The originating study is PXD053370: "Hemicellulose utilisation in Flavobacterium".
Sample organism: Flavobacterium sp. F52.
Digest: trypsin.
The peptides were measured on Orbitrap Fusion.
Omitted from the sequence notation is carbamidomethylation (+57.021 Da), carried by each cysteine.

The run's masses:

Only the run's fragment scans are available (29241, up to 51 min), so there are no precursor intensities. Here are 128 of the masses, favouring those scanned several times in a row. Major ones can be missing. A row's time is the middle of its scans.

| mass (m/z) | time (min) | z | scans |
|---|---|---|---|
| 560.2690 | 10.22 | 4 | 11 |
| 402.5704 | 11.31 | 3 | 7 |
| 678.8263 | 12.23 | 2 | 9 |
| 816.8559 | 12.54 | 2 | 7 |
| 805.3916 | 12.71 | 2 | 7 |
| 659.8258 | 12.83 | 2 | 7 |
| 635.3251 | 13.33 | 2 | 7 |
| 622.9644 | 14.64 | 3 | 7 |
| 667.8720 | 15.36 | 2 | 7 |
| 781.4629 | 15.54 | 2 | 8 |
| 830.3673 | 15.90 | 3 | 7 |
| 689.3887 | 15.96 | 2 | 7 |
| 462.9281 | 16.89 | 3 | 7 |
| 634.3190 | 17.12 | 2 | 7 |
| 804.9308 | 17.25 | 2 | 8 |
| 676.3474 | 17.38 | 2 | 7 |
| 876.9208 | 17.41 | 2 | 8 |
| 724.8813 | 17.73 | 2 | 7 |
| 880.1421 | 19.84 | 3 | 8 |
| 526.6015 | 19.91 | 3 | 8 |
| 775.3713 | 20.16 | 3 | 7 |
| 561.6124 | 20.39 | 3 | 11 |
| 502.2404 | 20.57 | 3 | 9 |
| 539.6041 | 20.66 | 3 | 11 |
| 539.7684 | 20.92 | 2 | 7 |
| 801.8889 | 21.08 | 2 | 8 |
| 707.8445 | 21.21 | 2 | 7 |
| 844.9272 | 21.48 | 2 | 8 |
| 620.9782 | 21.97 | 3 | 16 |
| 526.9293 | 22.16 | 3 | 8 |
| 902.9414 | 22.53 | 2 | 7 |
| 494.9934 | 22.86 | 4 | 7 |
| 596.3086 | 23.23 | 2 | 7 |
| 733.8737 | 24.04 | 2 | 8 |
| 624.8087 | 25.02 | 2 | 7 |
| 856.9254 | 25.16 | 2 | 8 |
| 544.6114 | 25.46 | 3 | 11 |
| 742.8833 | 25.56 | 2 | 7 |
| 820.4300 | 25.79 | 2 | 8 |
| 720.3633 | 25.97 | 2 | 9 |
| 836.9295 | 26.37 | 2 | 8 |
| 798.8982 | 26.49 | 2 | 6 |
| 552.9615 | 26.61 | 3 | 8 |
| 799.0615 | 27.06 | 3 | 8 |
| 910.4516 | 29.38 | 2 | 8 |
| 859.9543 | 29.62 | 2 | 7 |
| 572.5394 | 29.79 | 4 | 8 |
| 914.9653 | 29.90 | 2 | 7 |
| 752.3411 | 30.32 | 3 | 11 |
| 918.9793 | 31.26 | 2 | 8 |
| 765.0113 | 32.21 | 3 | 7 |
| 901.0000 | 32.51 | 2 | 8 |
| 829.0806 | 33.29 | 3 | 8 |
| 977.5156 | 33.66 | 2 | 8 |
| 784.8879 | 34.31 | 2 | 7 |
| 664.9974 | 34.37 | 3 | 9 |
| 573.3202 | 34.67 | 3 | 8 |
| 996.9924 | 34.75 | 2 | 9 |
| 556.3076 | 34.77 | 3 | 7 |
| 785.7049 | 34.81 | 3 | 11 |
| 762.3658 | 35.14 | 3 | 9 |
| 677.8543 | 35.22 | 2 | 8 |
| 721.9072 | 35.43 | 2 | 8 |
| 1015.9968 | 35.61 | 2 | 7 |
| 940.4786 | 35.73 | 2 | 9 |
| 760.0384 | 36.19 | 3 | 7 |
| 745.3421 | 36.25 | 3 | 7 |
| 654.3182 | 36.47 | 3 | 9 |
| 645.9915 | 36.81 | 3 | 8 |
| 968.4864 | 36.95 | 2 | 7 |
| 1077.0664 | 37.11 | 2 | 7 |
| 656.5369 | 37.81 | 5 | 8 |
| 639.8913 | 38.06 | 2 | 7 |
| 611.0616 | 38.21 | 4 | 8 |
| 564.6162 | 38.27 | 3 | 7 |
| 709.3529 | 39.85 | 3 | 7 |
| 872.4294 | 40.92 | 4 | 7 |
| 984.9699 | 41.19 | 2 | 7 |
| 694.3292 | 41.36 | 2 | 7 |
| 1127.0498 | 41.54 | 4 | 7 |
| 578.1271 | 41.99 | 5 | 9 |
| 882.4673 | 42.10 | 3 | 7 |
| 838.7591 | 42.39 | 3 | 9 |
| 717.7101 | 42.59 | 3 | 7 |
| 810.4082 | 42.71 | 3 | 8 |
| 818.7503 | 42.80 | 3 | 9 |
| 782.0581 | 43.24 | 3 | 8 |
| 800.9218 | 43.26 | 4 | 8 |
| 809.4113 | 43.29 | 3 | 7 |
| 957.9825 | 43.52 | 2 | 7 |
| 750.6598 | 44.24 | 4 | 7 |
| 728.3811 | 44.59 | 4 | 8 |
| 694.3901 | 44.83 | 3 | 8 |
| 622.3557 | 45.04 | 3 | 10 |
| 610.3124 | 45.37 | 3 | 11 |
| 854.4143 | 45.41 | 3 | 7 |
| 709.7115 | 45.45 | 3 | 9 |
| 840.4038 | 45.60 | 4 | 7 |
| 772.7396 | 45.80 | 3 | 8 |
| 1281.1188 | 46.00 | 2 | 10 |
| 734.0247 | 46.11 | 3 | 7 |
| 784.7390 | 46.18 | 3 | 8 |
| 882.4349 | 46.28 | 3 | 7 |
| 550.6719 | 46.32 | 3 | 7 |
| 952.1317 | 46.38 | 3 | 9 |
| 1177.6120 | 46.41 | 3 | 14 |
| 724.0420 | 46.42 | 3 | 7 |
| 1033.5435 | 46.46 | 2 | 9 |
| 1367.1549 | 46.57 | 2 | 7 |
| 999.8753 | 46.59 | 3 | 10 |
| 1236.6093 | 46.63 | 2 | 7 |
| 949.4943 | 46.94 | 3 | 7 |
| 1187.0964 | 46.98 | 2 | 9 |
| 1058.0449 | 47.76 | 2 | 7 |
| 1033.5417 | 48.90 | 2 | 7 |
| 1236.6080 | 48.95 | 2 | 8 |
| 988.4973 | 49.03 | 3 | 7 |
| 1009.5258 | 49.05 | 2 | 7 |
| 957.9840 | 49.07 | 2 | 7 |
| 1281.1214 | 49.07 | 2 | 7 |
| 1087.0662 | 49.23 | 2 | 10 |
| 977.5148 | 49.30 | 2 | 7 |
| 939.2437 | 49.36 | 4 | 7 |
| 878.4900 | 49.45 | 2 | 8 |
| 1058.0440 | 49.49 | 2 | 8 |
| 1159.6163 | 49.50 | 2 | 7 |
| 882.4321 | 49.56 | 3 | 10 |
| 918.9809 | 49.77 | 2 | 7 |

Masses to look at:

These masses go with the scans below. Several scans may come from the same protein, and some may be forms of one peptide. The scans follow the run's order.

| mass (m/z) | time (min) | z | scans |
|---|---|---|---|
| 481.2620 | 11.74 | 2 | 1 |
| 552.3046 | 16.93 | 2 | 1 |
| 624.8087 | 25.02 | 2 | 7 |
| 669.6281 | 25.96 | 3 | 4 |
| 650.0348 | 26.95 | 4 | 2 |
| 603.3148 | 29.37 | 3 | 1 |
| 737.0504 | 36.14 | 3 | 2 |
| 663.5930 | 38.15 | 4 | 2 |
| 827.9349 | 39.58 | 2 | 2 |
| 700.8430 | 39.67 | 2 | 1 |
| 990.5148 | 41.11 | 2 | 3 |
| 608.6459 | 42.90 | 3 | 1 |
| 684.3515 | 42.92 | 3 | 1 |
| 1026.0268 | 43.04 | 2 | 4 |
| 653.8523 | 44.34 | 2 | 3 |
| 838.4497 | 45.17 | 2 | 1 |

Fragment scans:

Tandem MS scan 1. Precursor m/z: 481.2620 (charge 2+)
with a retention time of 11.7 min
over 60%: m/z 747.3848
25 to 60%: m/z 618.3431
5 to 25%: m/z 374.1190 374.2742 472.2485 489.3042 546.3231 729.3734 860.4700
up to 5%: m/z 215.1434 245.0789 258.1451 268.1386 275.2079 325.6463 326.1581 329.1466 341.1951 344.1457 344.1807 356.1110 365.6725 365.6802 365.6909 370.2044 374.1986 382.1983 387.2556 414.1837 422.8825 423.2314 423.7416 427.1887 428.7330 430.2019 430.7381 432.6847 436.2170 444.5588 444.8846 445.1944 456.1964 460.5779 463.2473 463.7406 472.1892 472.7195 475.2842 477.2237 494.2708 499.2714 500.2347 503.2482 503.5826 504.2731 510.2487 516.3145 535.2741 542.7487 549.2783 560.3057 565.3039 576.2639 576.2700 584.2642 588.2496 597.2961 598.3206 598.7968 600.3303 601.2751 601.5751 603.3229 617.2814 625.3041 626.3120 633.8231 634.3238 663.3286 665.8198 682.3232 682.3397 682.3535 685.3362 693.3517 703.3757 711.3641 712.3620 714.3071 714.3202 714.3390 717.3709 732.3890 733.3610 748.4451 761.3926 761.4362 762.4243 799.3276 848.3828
Best match: TLEEDVKK (99%)
Labelled peaks: 747.3848 -> y6 | 618.3431 -> y5 | 729.3734 -> y6-H2O | 860.4700 -> y7 | 489.3042 -> y4 | 374.2742 -> y3 | 374.1190 -> int. EED | 275.2079 -> y2 | 430.7381 -> y7++ | 600.3303 -> y5-H2O | 344.1807 -> b3 | 365.6802 -> y6-NH3++ | 588.2496 -> b5 | 344.1457 -> int. EDV | 374.1986 -> y6++

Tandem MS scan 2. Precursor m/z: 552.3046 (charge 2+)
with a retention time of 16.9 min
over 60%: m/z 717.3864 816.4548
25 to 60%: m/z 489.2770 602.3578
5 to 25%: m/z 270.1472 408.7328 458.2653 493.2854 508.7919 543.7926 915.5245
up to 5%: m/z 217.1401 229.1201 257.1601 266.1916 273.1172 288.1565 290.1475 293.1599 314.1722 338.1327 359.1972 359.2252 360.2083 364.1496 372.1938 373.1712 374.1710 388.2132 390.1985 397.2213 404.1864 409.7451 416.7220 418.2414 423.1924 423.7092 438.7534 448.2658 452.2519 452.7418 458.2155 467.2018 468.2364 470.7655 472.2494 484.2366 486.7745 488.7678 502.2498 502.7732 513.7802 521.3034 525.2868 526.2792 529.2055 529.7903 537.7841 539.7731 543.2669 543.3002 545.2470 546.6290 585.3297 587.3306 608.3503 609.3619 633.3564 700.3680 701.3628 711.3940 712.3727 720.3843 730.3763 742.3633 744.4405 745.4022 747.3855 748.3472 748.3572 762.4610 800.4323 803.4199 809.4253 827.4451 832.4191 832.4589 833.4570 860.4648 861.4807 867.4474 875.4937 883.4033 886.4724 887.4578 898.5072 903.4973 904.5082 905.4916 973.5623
Best match: STVVDIAKDR (99%)
Labelled peaks: 717.3864 -> y6 | 816.4548 -> y7 | 489.2770 -> y4 | 602.3578 -> y5 | 915.5245 -> y8 | 270.1472 -> b3-H2O | 458.2653 -> y8++ | 408.7328 -> y7++ | 508.7919 -> y9++ | 543.7926 -> precursor-NH3++ | 543.3002 -> precursor-H2O++ | 418.2414 -> y3 | 700.3680 -> y6-NH3 | 229.1201 -> int. DI | 359.1972 -> y6++ | 484.2366 -> b5-H2O | 502.2498 -> b5 | 314.1722 -> int. VVD | 288.1565 -> b3 | 585.3297 -> y5-NH3 | 898.5072 -> y8-NH3 | 290.1475 -> y2 | 472.2494 -> y4-NH3 | 273.1172 -> y2-NH3

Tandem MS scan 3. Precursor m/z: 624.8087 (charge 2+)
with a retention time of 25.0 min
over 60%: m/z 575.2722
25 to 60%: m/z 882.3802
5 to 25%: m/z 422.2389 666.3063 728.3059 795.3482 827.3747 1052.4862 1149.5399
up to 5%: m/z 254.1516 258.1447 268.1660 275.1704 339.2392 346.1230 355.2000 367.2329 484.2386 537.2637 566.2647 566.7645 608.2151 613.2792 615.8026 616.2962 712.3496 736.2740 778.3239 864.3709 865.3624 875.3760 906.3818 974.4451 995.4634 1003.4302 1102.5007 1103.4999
Best match: VPGISEEDFQK (99%)
Labelled peaks: 575.2722 -> y10++ | 882.3802 -> y7 | 1052.4862 -> y9 | 795.3482 -> y6 | 827.3747 -> b8 | 1149.5399 -> y10 | 422.2389 -> y3 | 666.3063 -> y5 | 566.7645 -> y10-NH3++ | 995.4634 -> y8 | 339.2392 -> a4 | 537.2637 -> y4 | 367.2329 -> b4 | 268.1660 -> int. PGI | 974.4451 -> b9 | 616.2962 -> precursor-NH3++ | 613.2792 -> int. PGISEE | 254.1516 -> b3 | 566.2647 -> y10-H2O++ | 484.2386 -> int. PGISE | 712.3496 -> b7 | 615.8026 -> precursor-H2O++ | 275.1704 -> y2 | 865.3624 -> y7-NH3 | 1103.4999 -> b10 isotope | 258.1447 -> y2-NH3 | 1102.5007 -> b10 | 346.1230 -> int. SEE | 864.3709 -> y7-H2O | 778.3239 -> y6-NH3

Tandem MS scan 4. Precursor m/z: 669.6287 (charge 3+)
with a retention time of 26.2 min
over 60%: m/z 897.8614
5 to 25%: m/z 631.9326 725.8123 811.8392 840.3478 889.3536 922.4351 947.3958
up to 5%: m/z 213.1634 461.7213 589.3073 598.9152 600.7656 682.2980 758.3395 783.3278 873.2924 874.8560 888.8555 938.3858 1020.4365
Best match: no reliable match

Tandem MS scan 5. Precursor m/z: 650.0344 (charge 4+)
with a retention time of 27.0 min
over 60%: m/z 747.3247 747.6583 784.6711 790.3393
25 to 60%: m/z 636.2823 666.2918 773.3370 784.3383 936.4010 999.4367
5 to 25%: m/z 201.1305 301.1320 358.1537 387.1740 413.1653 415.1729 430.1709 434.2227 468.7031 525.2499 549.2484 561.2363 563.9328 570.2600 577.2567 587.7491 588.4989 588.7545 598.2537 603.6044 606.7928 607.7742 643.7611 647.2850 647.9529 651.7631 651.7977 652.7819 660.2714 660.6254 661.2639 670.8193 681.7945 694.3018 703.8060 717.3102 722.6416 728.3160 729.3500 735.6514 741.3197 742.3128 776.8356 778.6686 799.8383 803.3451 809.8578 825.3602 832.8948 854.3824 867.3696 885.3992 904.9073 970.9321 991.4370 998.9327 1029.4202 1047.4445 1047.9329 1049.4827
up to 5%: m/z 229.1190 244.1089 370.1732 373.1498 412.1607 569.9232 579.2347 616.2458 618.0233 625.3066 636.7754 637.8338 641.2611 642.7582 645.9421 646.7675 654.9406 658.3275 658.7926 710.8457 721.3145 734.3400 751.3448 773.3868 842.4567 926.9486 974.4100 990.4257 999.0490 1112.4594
Best match: DIEGWGMTHDDKYIYHSDGTEK (99%)
Labelled peaks: 747.6583 -> y19+++ isotope | 790.3393 -> y20+++ | 747.3247 -> y19+++ | 666.2918 -> y17+++ | 773.3370 -> y7 | 636.2823 -> y6 | 936.4010 -> y8 | 999.4367 -> y17++ isotope | 728.3160 -> y18+++ | 468.7031 -> y8++ | 998.9327 -> y17++ | 854.3824 -> y14++ | 525.2499 -> y9++ | 549.2484 -> y5 | 603.6044 -> y15+++ | 904.9073 -> y15++ | 647.2850 -> y16+++ | 430.1709 -> int. EGWG | 1049.4827 -> y9 | 358.1537 -> b3 | 387.1740 -> y7++ | 434.2227 -> y4 | 776.8356 -> y13-H2O++ | 570.2600 -> y14+++ isotope | 670.8193 -> y11++ | 373.1498 -> int. EGW | 990.4257 -> y17-NH3++ | 569.9232 -> y14+++ | 229.1190 -> b2

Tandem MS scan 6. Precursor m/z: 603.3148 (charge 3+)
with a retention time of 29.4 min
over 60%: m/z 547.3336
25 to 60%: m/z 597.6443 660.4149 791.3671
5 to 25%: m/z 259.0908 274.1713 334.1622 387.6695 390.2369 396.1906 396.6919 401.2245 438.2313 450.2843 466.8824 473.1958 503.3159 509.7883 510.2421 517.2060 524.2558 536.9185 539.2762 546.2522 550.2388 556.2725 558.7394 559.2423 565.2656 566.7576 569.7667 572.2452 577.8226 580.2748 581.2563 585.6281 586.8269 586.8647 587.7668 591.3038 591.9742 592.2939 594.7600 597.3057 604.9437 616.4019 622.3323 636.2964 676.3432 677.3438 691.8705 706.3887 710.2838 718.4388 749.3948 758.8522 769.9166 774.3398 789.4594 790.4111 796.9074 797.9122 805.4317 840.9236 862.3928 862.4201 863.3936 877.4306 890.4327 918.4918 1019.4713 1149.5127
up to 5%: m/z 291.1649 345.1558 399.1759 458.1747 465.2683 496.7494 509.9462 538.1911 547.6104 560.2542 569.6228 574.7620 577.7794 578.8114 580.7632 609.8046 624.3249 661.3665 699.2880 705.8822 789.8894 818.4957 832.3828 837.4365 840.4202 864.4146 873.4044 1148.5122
Best match: KANNTFDVEELPFRK (99%)
Labelled peaks: 547.3336 -> y4 | 597.6443 -> precursor-NH3+++ | 791.3671 -> b7 | 660.4149 -> y5 | 789.4594 -> y6 | 1019.4713 -> b9 | 510.2421 -> b9++ | 918.4918 -> y7 | 890.4327 -> b8 | 450.2843 -> y3 | 396.1906 -> b7++ | 597.3057 -> precursor-H2O+++ | 840.9236 -> y14++ isotope | 274.1713 -> y4++ | 676.3432 -> b6 | 774.3398 -> b7-NH3 | 1149.5127 -> b10 isotope | 387.6695 -> b7-NH3++ | 873.4044 -> b8-NH3 | 840.4202 -> y14++ | 1148.5122 -> b10 | 574.7620 -> b10++

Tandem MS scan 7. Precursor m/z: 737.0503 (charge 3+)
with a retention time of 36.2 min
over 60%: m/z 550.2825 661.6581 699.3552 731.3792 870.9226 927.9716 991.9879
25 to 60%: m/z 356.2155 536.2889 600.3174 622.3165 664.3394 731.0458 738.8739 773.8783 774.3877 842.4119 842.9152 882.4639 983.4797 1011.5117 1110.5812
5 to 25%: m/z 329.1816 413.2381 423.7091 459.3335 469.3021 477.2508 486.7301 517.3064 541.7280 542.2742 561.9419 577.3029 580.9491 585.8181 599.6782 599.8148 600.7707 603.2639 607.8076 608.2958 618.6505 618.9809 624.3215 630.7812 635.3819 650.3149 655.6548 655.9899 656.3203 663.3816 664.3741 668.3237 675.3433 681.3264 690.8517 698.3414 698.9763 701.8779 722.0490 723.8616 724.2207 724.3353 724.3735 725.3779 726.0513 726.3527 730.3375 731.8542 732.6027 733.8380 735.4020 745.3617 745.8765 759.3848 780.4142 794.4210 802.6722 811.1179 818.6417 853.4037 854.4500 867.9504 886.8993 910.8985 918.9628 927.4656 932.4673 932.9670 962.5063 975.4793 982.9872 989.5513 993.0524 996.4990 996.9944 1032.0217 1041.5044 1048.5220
Best match: ILELGHGNAGHVEFLFEQAK (99%)
Labelled peaks: 550.2825 -> b11++ | 991.9879 -> y18++ | 870.9226 -> y16++ | 731.3792 -> precursor-NH3+++ | 661.6581 -> y18+++ | 699.3552 -> y19+++ | 356.2155 -> b3 | 664.3394 -> b13++ | 842.9152 -> y15++ isotope | 622.3165 -> y5 | 842.4119 -> y15++ | 1011.5117 -> y8 | 731.0458 -> precursor-H2O+++ | 773.8783 -> y14++ | 983.4797 -> y18-NH3++ | 882.4639 -> y7 | 1110.5812 -> y9 | 599.8148 -> b12++ | 962.5063 -> b10 | 618.9809 -> y17+++ isotope | 735.4020 -> y6 | 927.4656 -> y17++ | 624.3215 -> y10++ | 469.3021 -> b4 | 794.4210 -> b15++ | 1048.5220 -> y19++ | 996.9944 -> b18++ isotope | 663.3816 -> b6 | 867.9504 -> b16++ | 618.6505 -> y17+++ | 932.9670 -> b17++ isotope | 918.9628 -> y17-NH3++ | 996.4990 -> b18++ | 982.9872 -> y18-H2O++ | 1032.0217 -> b19++ | 932.4673 -> b17++ | 329.1816 -> y3-NH3 | 413.2381 -> int. LELG | 635.3819 -> a6

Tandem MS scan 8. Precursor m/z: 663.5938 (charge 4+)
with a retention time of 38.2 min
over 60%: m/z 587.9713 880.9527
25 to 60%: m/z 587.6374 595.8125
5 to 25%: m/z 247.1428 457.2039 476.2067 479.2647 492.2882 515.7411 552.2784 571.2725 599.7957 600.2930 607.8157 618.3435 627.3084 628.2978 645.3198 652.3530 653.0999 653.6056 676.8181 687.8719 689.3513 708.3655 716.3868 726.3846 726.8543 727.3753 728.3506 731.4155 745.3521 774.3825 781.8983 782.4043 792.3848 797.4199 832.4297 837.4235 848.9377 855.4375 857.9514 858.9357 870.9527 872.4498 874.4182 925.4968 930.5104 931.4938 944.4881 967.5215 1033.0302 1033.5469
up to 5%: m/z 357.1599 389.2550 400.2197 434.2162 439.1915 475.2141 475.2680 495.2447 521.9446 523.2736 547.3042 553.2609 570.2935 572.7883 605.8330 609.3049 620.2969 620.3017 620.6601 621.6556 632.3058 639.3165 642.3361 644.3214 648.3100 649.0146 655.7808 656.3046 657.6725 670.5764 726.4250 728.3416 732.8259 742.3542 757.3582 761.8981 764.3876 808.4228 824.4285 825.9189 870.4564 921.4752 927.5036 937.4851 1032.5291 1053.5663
Best match: TANSTIGFVPTMGALHQGHLALMQR (99%)
Labelled peaks: 880.9527 -> y16++ | 587.9713 -> y16+++ isotope | 587.6374 -> y16+++ | 595.8125 -> y10++ | 716.3868 -> y13++ | 832.4297 -> y15++ | 872.4498 -> y16-NH3++ | 782.4043 -> y14++ isotope | 457.2039 -> b5-H2O | 618.3435 -> y5 | 781.8983 -> y14++ | 628.2978 -> b7-NH3 | 645.3198 -> b7 | 774.3825 -> b8-H2O | 571.2725 -> b6-NH3 | 627.3084 -> b7-H2O | 726.3846 -> y20+++ | 925.4968 -> y8 | 792.3848 -> b8 | 247.1428 -> int. FV | 731.4155 -> y6 | 652.3530 -> y11++ | 687.8719 -> y12++ | 874.4182 -> b9-NH3 | 475.2141 -> b5 | 547.3042 -> y4 | 764.3876 -> a8 | 570.2935 -> b6-H2O | 1032.5291 -> y19++ | 1053.5663 -> y9 | 620.6601 -> y17+++ | 921.4752 -> y17-H2O++ | 434.2162 -> y3

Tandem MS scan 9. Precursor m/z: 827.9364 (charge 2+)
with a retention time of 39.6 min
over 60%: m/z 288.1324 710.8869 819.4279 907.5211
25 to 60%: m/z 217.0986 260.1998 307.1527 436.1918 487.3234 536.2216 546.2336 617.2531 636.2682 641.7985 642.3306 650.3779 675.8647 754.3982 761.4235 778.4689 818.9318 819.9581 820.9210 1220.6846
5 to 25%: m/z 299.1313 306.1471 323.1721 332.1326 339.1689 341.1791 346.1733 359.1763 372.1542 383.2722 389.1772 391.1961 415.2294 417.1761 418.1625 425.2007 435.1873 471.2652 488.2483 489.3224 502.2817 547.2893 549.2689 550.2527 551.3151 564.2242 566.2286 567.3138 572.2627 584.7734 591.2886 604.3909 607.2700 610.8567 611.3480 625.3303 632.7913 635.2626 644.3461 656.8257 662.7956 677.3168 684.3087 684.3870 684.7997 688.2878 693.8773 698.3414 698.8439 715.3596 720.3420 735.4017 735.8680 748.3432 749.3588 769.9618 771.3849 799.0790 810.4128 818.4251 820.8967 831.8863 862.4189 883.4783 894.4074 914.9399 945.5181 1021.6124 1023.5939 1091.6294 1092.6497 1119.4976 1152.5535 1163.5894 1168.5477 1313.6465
Best match: FSAEEALEKYNLLK (99%)
Labelled peaks: 710.8869 -> y12++ | 907.5211 -> y7 | 819.4279 -> precursor-NH3++ | 288.1324 -> b3-H2O | 778.4689 -> y6 | 754.3982 -> y13++ | 818.9318 -> precursor-H2O++ | 650.3779 -> y5 | 217.0986 -> b2-H2O | 260.1998 -> y2 | 617.2531 -> b6-H2O | 641.7985 -> b11++ | 1220.6846 -> y10 | 487.3234 -> y4 | 698.8439 -> b12++ isotope | 607.2700 -> a6 | 635.2626 -> b6 | 610.8567 -> y10++ | 698.3414 -> b12++ | 435.1873 -> b4 | 306.1471 -> b3 | 748.3432 -> b7 | 417.1761 -> b4-H2O | 391.1961 -> int. YNL | 1091.6294 -> y9 | 1168.5477 -> b10 | 564.2242 -> b5 | 632.7913 -> b11-H2O++ | 584.7734 -> b10++

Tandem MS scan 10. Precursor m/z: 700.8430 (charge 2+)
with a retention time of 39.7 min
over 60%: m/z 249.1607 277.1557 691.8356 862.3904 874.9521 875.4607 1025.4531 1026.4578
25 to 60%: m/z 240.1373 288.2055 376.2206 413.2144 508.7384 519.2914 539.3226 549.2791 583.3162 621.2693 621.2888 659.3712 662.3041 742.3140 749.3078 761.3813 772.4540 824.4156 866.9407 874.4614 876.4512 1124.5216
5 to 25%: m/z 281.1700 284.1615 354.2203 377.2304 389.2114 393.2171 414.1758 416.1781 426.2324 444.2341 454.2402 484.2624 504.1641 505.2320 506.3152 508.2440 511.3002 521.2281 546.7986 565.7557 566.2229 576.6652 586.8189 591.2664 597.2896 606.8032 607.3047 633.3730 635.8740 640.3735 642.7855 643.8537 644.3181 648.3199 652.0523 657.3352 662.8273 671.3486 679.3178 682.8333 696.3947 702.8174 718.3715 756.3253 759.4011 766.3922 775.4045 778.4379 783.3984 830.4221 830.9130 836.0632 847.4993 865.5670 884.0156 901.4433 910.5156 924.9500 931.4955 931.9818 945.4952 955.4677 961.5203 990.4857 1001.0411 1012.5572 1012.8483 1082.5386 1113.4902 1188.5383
Best match: YIVYLEDWGDK (90%)
Labelled peaks: 249.1607 -> a2 | 1026.4578 -> y8 isotope | 1025.4531 -> y8 | 862.3904 -> y7 | 277.1557 -> b2 | 691.8356 -> precursor-H2O++ | 1124.5216 -> y9 | 376.2206 -> b3 | 749.3078 -> y6 | 505.2320 -> y4

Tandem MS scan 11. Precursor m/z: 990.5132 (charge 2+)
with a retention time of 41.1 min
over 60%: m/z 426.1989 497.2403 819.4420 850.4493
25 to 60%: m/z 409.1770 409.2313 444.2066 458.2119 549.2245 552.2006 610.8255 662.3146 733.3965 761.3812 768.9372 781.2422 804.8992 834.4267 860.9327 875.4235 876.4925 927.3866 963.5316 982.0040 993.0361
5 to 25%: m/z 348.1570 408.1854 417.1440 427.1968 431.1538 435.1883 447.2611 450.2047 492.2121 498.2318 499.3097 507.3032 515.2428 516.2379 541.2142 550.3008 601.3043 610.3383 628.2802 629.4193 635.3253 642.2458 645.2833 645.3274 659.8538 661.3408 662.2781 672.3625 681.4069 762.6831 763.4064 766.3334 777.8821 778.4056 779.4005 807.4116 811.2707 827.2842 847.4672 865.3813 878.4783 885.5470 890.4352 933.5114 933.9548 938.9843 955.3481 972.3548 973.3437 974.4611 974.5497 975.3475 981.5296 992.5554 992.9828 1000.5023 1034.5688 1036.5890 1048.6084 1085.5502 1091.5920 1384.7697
Best match: DNLTAFVQGAISQQGFKR (99%)
Labelled peaks: 426.1989 -> b4-H2O | 850.4493 -> y7 | 497.2403 -> b5-H2O | 819.4420 -> y15++ | 982.0040 -> precursor-NH3++ | 444.2066 -> b4 | 733.3965 -> y13++ | 662.3146 -> b6 | 761.3812 -> b7 | 963.5316 -> y8 | 1091.5920 -> y10 | 515.2428 -> b5 | 659.8538 -> y12++ | 1034.5688 -> y9 | 507.3032 -> y4 | 645.2833 -> b6-NH3

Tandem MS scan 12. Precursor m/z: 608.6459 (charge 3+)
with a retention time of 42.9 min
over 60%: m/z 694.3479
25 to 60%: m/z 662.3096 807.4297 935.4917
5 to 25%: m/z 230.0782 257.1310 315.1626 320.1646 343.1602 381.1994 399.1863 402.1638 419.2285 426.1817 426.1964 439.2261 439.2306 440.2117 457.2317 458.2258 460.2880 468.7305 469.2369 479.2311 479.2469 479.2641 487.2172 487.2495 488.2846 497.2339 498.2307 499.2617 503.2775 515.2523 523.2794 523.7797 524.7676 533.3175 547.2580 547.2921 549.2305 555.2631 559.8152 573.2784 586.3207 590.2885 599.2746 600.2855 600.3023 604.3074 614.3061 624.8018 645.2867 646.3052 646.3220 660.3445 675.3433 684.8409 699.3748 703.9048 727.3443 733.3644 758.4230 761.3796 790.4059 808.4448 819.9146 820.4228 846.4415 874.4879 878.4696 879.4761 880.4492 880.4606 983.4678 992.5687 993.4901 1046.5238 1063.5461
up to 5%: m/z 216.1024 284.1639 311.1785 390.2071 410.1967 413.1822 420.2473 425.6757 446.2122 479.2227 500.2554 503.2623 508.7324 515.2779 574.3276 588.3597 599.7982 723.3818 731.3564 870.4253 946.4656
Compared with scan 11, this peptide measures about 156.10 Da lighter. Recurring here: scan 11's b5, b6 and b7. Shifted by that mass: scan 11's y7 to 694.3479 (y6 here), y8 to 807.4297 (y7 here), y9 to 878.4696 (y8 here), y10 to 935.4917 (y9 here).
Best match: DNLTAFVQGAISQQGFK (99%)
Labelled peaks: 694.3479 -> y6 | 807.4297 -> y7 | 935.4917 -> y9 | 662.3096 -> b6 | 497.2339 -> b5-H2O | 645.2867 -> b6-NH3 | 230.0782 -> b2 | 590.2885 -> y5-NH3 | 523.2794 -> y10-H2O++ | 761.3796 -> b7 | 1063.5461 -> y10 | 315.1626 -> a3 | 426.1964 -> b4-H2O | 878.4696 -> y8 | 846.4415 -> y16-NH3++ | 479.2641 -> y4 | 1046.5238 -> y10-NH3 | 515.2523 -> b5 | 419.2285 -> int. TAFV | 790.4059 -> y7-NH3 | 343.1602 -> b3 | 487.2495 -> a5 | 946.4656 -> b9

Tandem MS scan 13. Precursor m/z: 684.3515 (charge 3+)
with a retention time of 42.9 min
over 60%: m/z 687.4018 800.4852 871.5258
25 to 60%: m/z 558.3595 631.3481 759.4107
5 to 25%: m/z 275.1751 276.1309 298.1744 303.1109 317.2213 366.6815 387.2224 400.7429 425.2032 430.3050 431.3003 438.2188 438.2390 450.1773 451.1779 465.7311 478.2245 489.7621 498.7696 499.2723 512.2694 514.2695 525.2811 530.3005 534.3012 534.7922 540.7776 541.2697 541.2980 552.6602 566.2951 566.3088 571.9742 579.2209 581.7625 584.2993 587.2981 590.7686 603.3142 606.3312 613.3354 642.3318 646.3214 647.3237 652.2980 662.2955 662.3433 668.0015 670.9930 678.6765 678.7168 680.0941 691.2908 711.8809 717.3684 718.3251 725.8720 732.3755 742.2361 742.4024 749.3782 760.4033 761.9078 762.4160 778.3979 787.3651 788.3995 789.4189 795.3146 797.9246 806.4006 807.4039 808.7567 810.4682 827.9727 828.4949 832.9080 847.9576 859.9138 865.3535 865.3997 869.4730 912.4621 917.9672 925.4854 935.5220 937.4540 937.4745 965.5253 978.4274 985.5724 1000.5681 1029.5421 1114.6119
Best match: TTIASQFGMNEALEQLGIK (99%)
Labelled peaks: 800.4852 -> y7 | 687.4018 -> y6 | 871.5258 -> y8 | 558.3595 -> y5 | 298.1744 -> b3-H2O | 1000.5681 -> y9 | 749.3782 -> b7 | 788.3995 -> b8-H2O | 387.2224 -> b4 | 1114.6119 -> y10 | 430.3050 -> y4 | 937.4540 -> b9 | 789.4189 -> y14++ | 859.9138 -> y16-NH3++ | 584.2993 -> b6-H2O | 806.4006 -> b8 | 400.7429 -> y7++ | 450.1773 -> int. FGMN | 678.6765 -> precursor-NH3+++ | 832.9080 -> y15++ | 303.1109 -> int. GMN | 276.1309 -> int. QF | 317.2213 -> y3
Probably mixed in: ALQDKEPLTALLQTLQNR, 3+, precursor 684.72. Ions: 530.3005 -> y4 | 631.3481 -> y5 | 759.4107 -> y6 | 985.5724 -> y8

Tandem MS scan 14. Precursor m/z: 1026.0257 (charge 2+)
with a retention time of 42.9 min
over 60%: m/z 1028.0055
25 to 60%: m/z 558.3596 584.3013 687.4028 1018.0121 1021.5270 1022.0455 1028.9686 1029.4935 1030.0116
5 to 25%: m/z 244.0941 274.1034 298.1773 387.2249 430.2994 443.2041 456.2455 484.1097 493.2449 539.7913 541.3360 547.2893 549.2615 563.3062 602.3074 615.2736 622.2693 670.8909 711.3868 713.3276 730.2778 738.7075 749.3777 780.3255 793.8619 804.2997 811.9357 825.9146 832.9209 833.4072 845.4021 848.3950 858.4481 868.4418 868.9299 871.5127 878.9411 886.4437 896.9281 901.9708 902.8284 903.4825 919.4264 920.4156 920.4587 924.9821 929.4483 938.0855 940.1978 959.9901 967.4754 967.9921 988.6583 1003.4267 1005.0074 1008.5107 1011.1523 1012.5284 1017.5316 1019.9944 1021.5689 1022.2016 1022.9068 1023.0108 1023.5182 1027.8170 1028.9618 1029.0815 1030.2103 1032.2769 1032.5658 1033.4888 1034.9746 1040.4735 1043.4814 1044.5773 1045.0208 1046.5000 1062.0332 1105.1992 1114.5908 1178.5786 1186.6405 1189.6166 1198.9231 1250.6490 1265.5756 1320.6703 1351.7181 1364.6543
Same neutral mass as scan 13, in a different charge state and at about the same time. Recurring here: scan 13's b4, b7, y4, y5, y6, y8, y10 and y15++.
Best match: TTIASQFGMNEALEQLGIK (99%)
Labelled peaks: 584.3013 -> b6-H2O | 558.3596 -> y5 | 687.4028 -> y6 | 387.2249 -> b4 | 749.3777 -> b7 | 832.9209 -> y15++ | 871.5127 -> y8 | 919.4264 -> b9-H2O | 1114.5908 -> y10 | 868.4418 -> y16++ | 924.9821 -> y17++ | 298.1773 -> b3-H2O | 430.2994 -> y4 | 920.4156 -> b9-NH3 | 1033.4888 -> b10-H2O | 1364.6543 -> b13 | 1017.5316 -> precursor-NH3++ | 602.3074 -> b6 | 456.2455 -> b5-H2O | 541.3360 -> y5-NH3

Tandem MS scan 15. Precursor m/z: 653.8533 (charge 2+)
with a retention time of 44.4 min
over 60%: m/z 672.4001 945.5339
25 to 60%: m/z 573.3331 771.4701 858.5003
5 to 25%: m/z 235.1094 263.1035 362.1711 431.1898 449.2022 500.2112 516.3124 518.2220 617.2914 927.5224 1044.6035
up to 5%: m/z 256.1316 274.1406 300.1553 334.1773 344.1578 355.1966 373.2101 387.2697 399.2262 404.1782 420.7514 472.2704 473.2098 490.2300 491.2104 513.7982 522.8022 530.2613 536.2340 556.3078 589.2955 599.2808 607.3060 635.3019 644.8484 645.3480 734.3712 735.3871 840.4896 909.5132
Best match: DFVSSVVGEIVR (99%)
Labelled peaks: 945.5339 -> y9 | 672.4001 -> y6 | 573.3331 -> y5 | 858.5003 -> y8 | 771.4701 -> y7 | 235.1094 -> a2 | 263.1035 -> b2 | 1044.6035 -> y10 | 362.1711 -> b3 | 617.2914 -> b6-H2O | 518.2220 -> b5-H2O | 449.2022 -> b4 | 516.3124 -> y4 | 431.1898 -> b4-H2O | 927.5224 -> y9-H2O | 387.2697 -> y3 | 635.3019 -> b6 | 373.2101 -> int. VSSV | 522.8022 -> y10++ | 536.2340 -> b5 | 734.3712 -> b7 | 344.1578 -> b3-H2O | 334.1773 -> a3 | 300.1553 -> int. GEI | 556.3078 -> y5-NH3 | 644.8484 -> precursor-H2O++ | 274.1406 -> int. VSS | 513.7982 -> y10-H2O++ | 420.7514 -> y8-H2O++ | 607.3060 -> a6 | 840.4896 -> y8-H2O

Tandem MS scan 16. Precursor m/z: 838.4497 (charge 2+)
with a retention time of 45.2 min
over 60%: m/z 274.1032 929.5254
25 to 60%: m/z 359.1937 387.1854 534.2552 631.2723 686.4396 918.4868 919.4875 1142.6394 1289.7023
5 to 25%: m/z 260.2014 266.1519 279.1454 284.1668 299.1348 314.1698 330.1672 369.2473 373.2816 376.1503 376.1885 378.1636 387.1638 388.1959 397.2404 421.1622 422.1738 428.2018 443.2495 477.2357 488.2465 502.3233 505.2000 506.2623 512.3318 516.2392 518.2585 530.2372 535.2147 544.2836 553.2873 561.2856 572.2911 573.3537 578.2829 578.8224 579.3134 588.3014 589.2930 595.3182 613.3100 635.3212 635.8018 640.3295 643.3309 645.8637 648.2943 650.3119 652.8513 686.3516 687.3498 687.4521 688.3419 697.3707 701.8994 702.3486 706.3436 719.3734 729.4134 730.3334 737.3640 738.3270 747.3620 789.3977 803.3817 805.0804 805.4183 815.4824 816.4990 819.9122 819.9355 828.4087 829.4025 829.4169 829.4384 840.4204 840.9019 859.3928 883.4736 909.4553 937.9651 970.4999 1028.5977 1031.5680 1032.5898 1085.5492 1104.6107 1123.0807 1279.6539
Best match: SADIFNVNELAEILK (99%)
Labelled peaks: 929.5254 -> y8 | 274.1032 -> b3 | 534.2552 -> b5 | 359.1937 -> a4 | 1142.6394 -> y10 | 387.1854 -> b4 | 1289.7023 -> y11 | 631.2723 -> b6-NH3 | 686.4396 -> y6 | 747.3620 -> b7 | 373.2816 -> y3 | 1028.5977 -> y9 | 648.2943 -> b6 | 502.3233 -> y4 | 701.8994 -> y12++ | 506.2623 -> a5 | 815.4824 -> y7 | 376.1885 -> int. DIF | 573.3537 -> y5 | 730.3334 -> b7-NH3 | 516.2392 -> b5-H2O | 829.4384 -> precursor-H2O++ | 260.2014 -> y2 | 314.1698 -> int. ELA | 719.3734 -> a7
Probably mixed in: SEILEAIPFIGELDK, 2+, precursor 837.45. Ions: 330.1672 -> b3 | 443.2495 -> b4 | 561.2856 -> y5 | 572.2911 -> b5 | 643.3309 -> b6 | 918.4868 -> y8 | 1031.5680 -> y9

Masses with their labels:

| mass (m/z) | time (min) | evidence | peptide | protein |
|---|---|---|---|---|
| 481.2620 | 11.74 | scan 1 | TLEEDVKK | panC |
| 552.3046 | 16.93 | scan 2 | STVVDIAKDR | Ferric enterobactin receptor (A0AAC9CZC4) |
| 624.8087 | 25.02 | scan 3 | VPGISEEDFQK | - |
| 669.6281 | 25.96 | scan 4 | unknown | - |
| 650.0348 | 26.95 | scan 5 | DIEGWGMTHDDKYIYHSDGTEK | Glutamine cyclotransferase (A0AAC9GKE6) |
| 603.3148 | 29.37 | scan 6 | KANNTFDVEELPFRK | - |
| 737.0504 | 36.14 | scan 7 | ILELGHGNAGHVEFLFEQAK | - |
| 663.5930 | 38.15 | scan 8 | TANSTIGFVPTMGALHQGHLALMQR | panC |
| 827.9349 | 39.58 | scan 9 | FSAEEALEKYNLLK | - |
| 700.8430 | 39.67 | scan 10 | YIVYLEDWGDK | - |
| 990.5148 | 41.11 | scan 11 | DNLTAFVQGAISQQGFKR | Ferric enterobactin receptor (A0AAC9CZC4) |
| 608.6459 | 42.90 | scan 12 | DNLTAFVQGAISQQGFK | Ferric enterobactin receptor (A0AAC9CZC4) |
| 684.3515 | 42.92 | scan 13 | TTIASQFGMNEALEQLGIK | - |
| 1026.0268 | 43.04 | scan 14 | TTIASQFGMNEALEQLGIK | - |
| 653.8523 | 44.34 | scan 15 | DFVSSVVGEIVR | - |
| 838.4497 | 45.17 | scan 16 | SADIFNVNELAEILK | - |

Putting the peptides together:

- Scans 1 and 8: 2 peptides of Pantothenate synthetase (panC, A0AAC9CZL6, Flavobacterium anhuiense). These scans cover residues 29-53 and 84-91 of its 292 residues.
- Scans 2, 11 and 12: 3 peptides of Ferric enterobactin receptor (pfeA_3, A0AAC9CZC4, Flavobacterium anhuiense). These scans cover residues 113-122 and 591-608 of its 938 residues.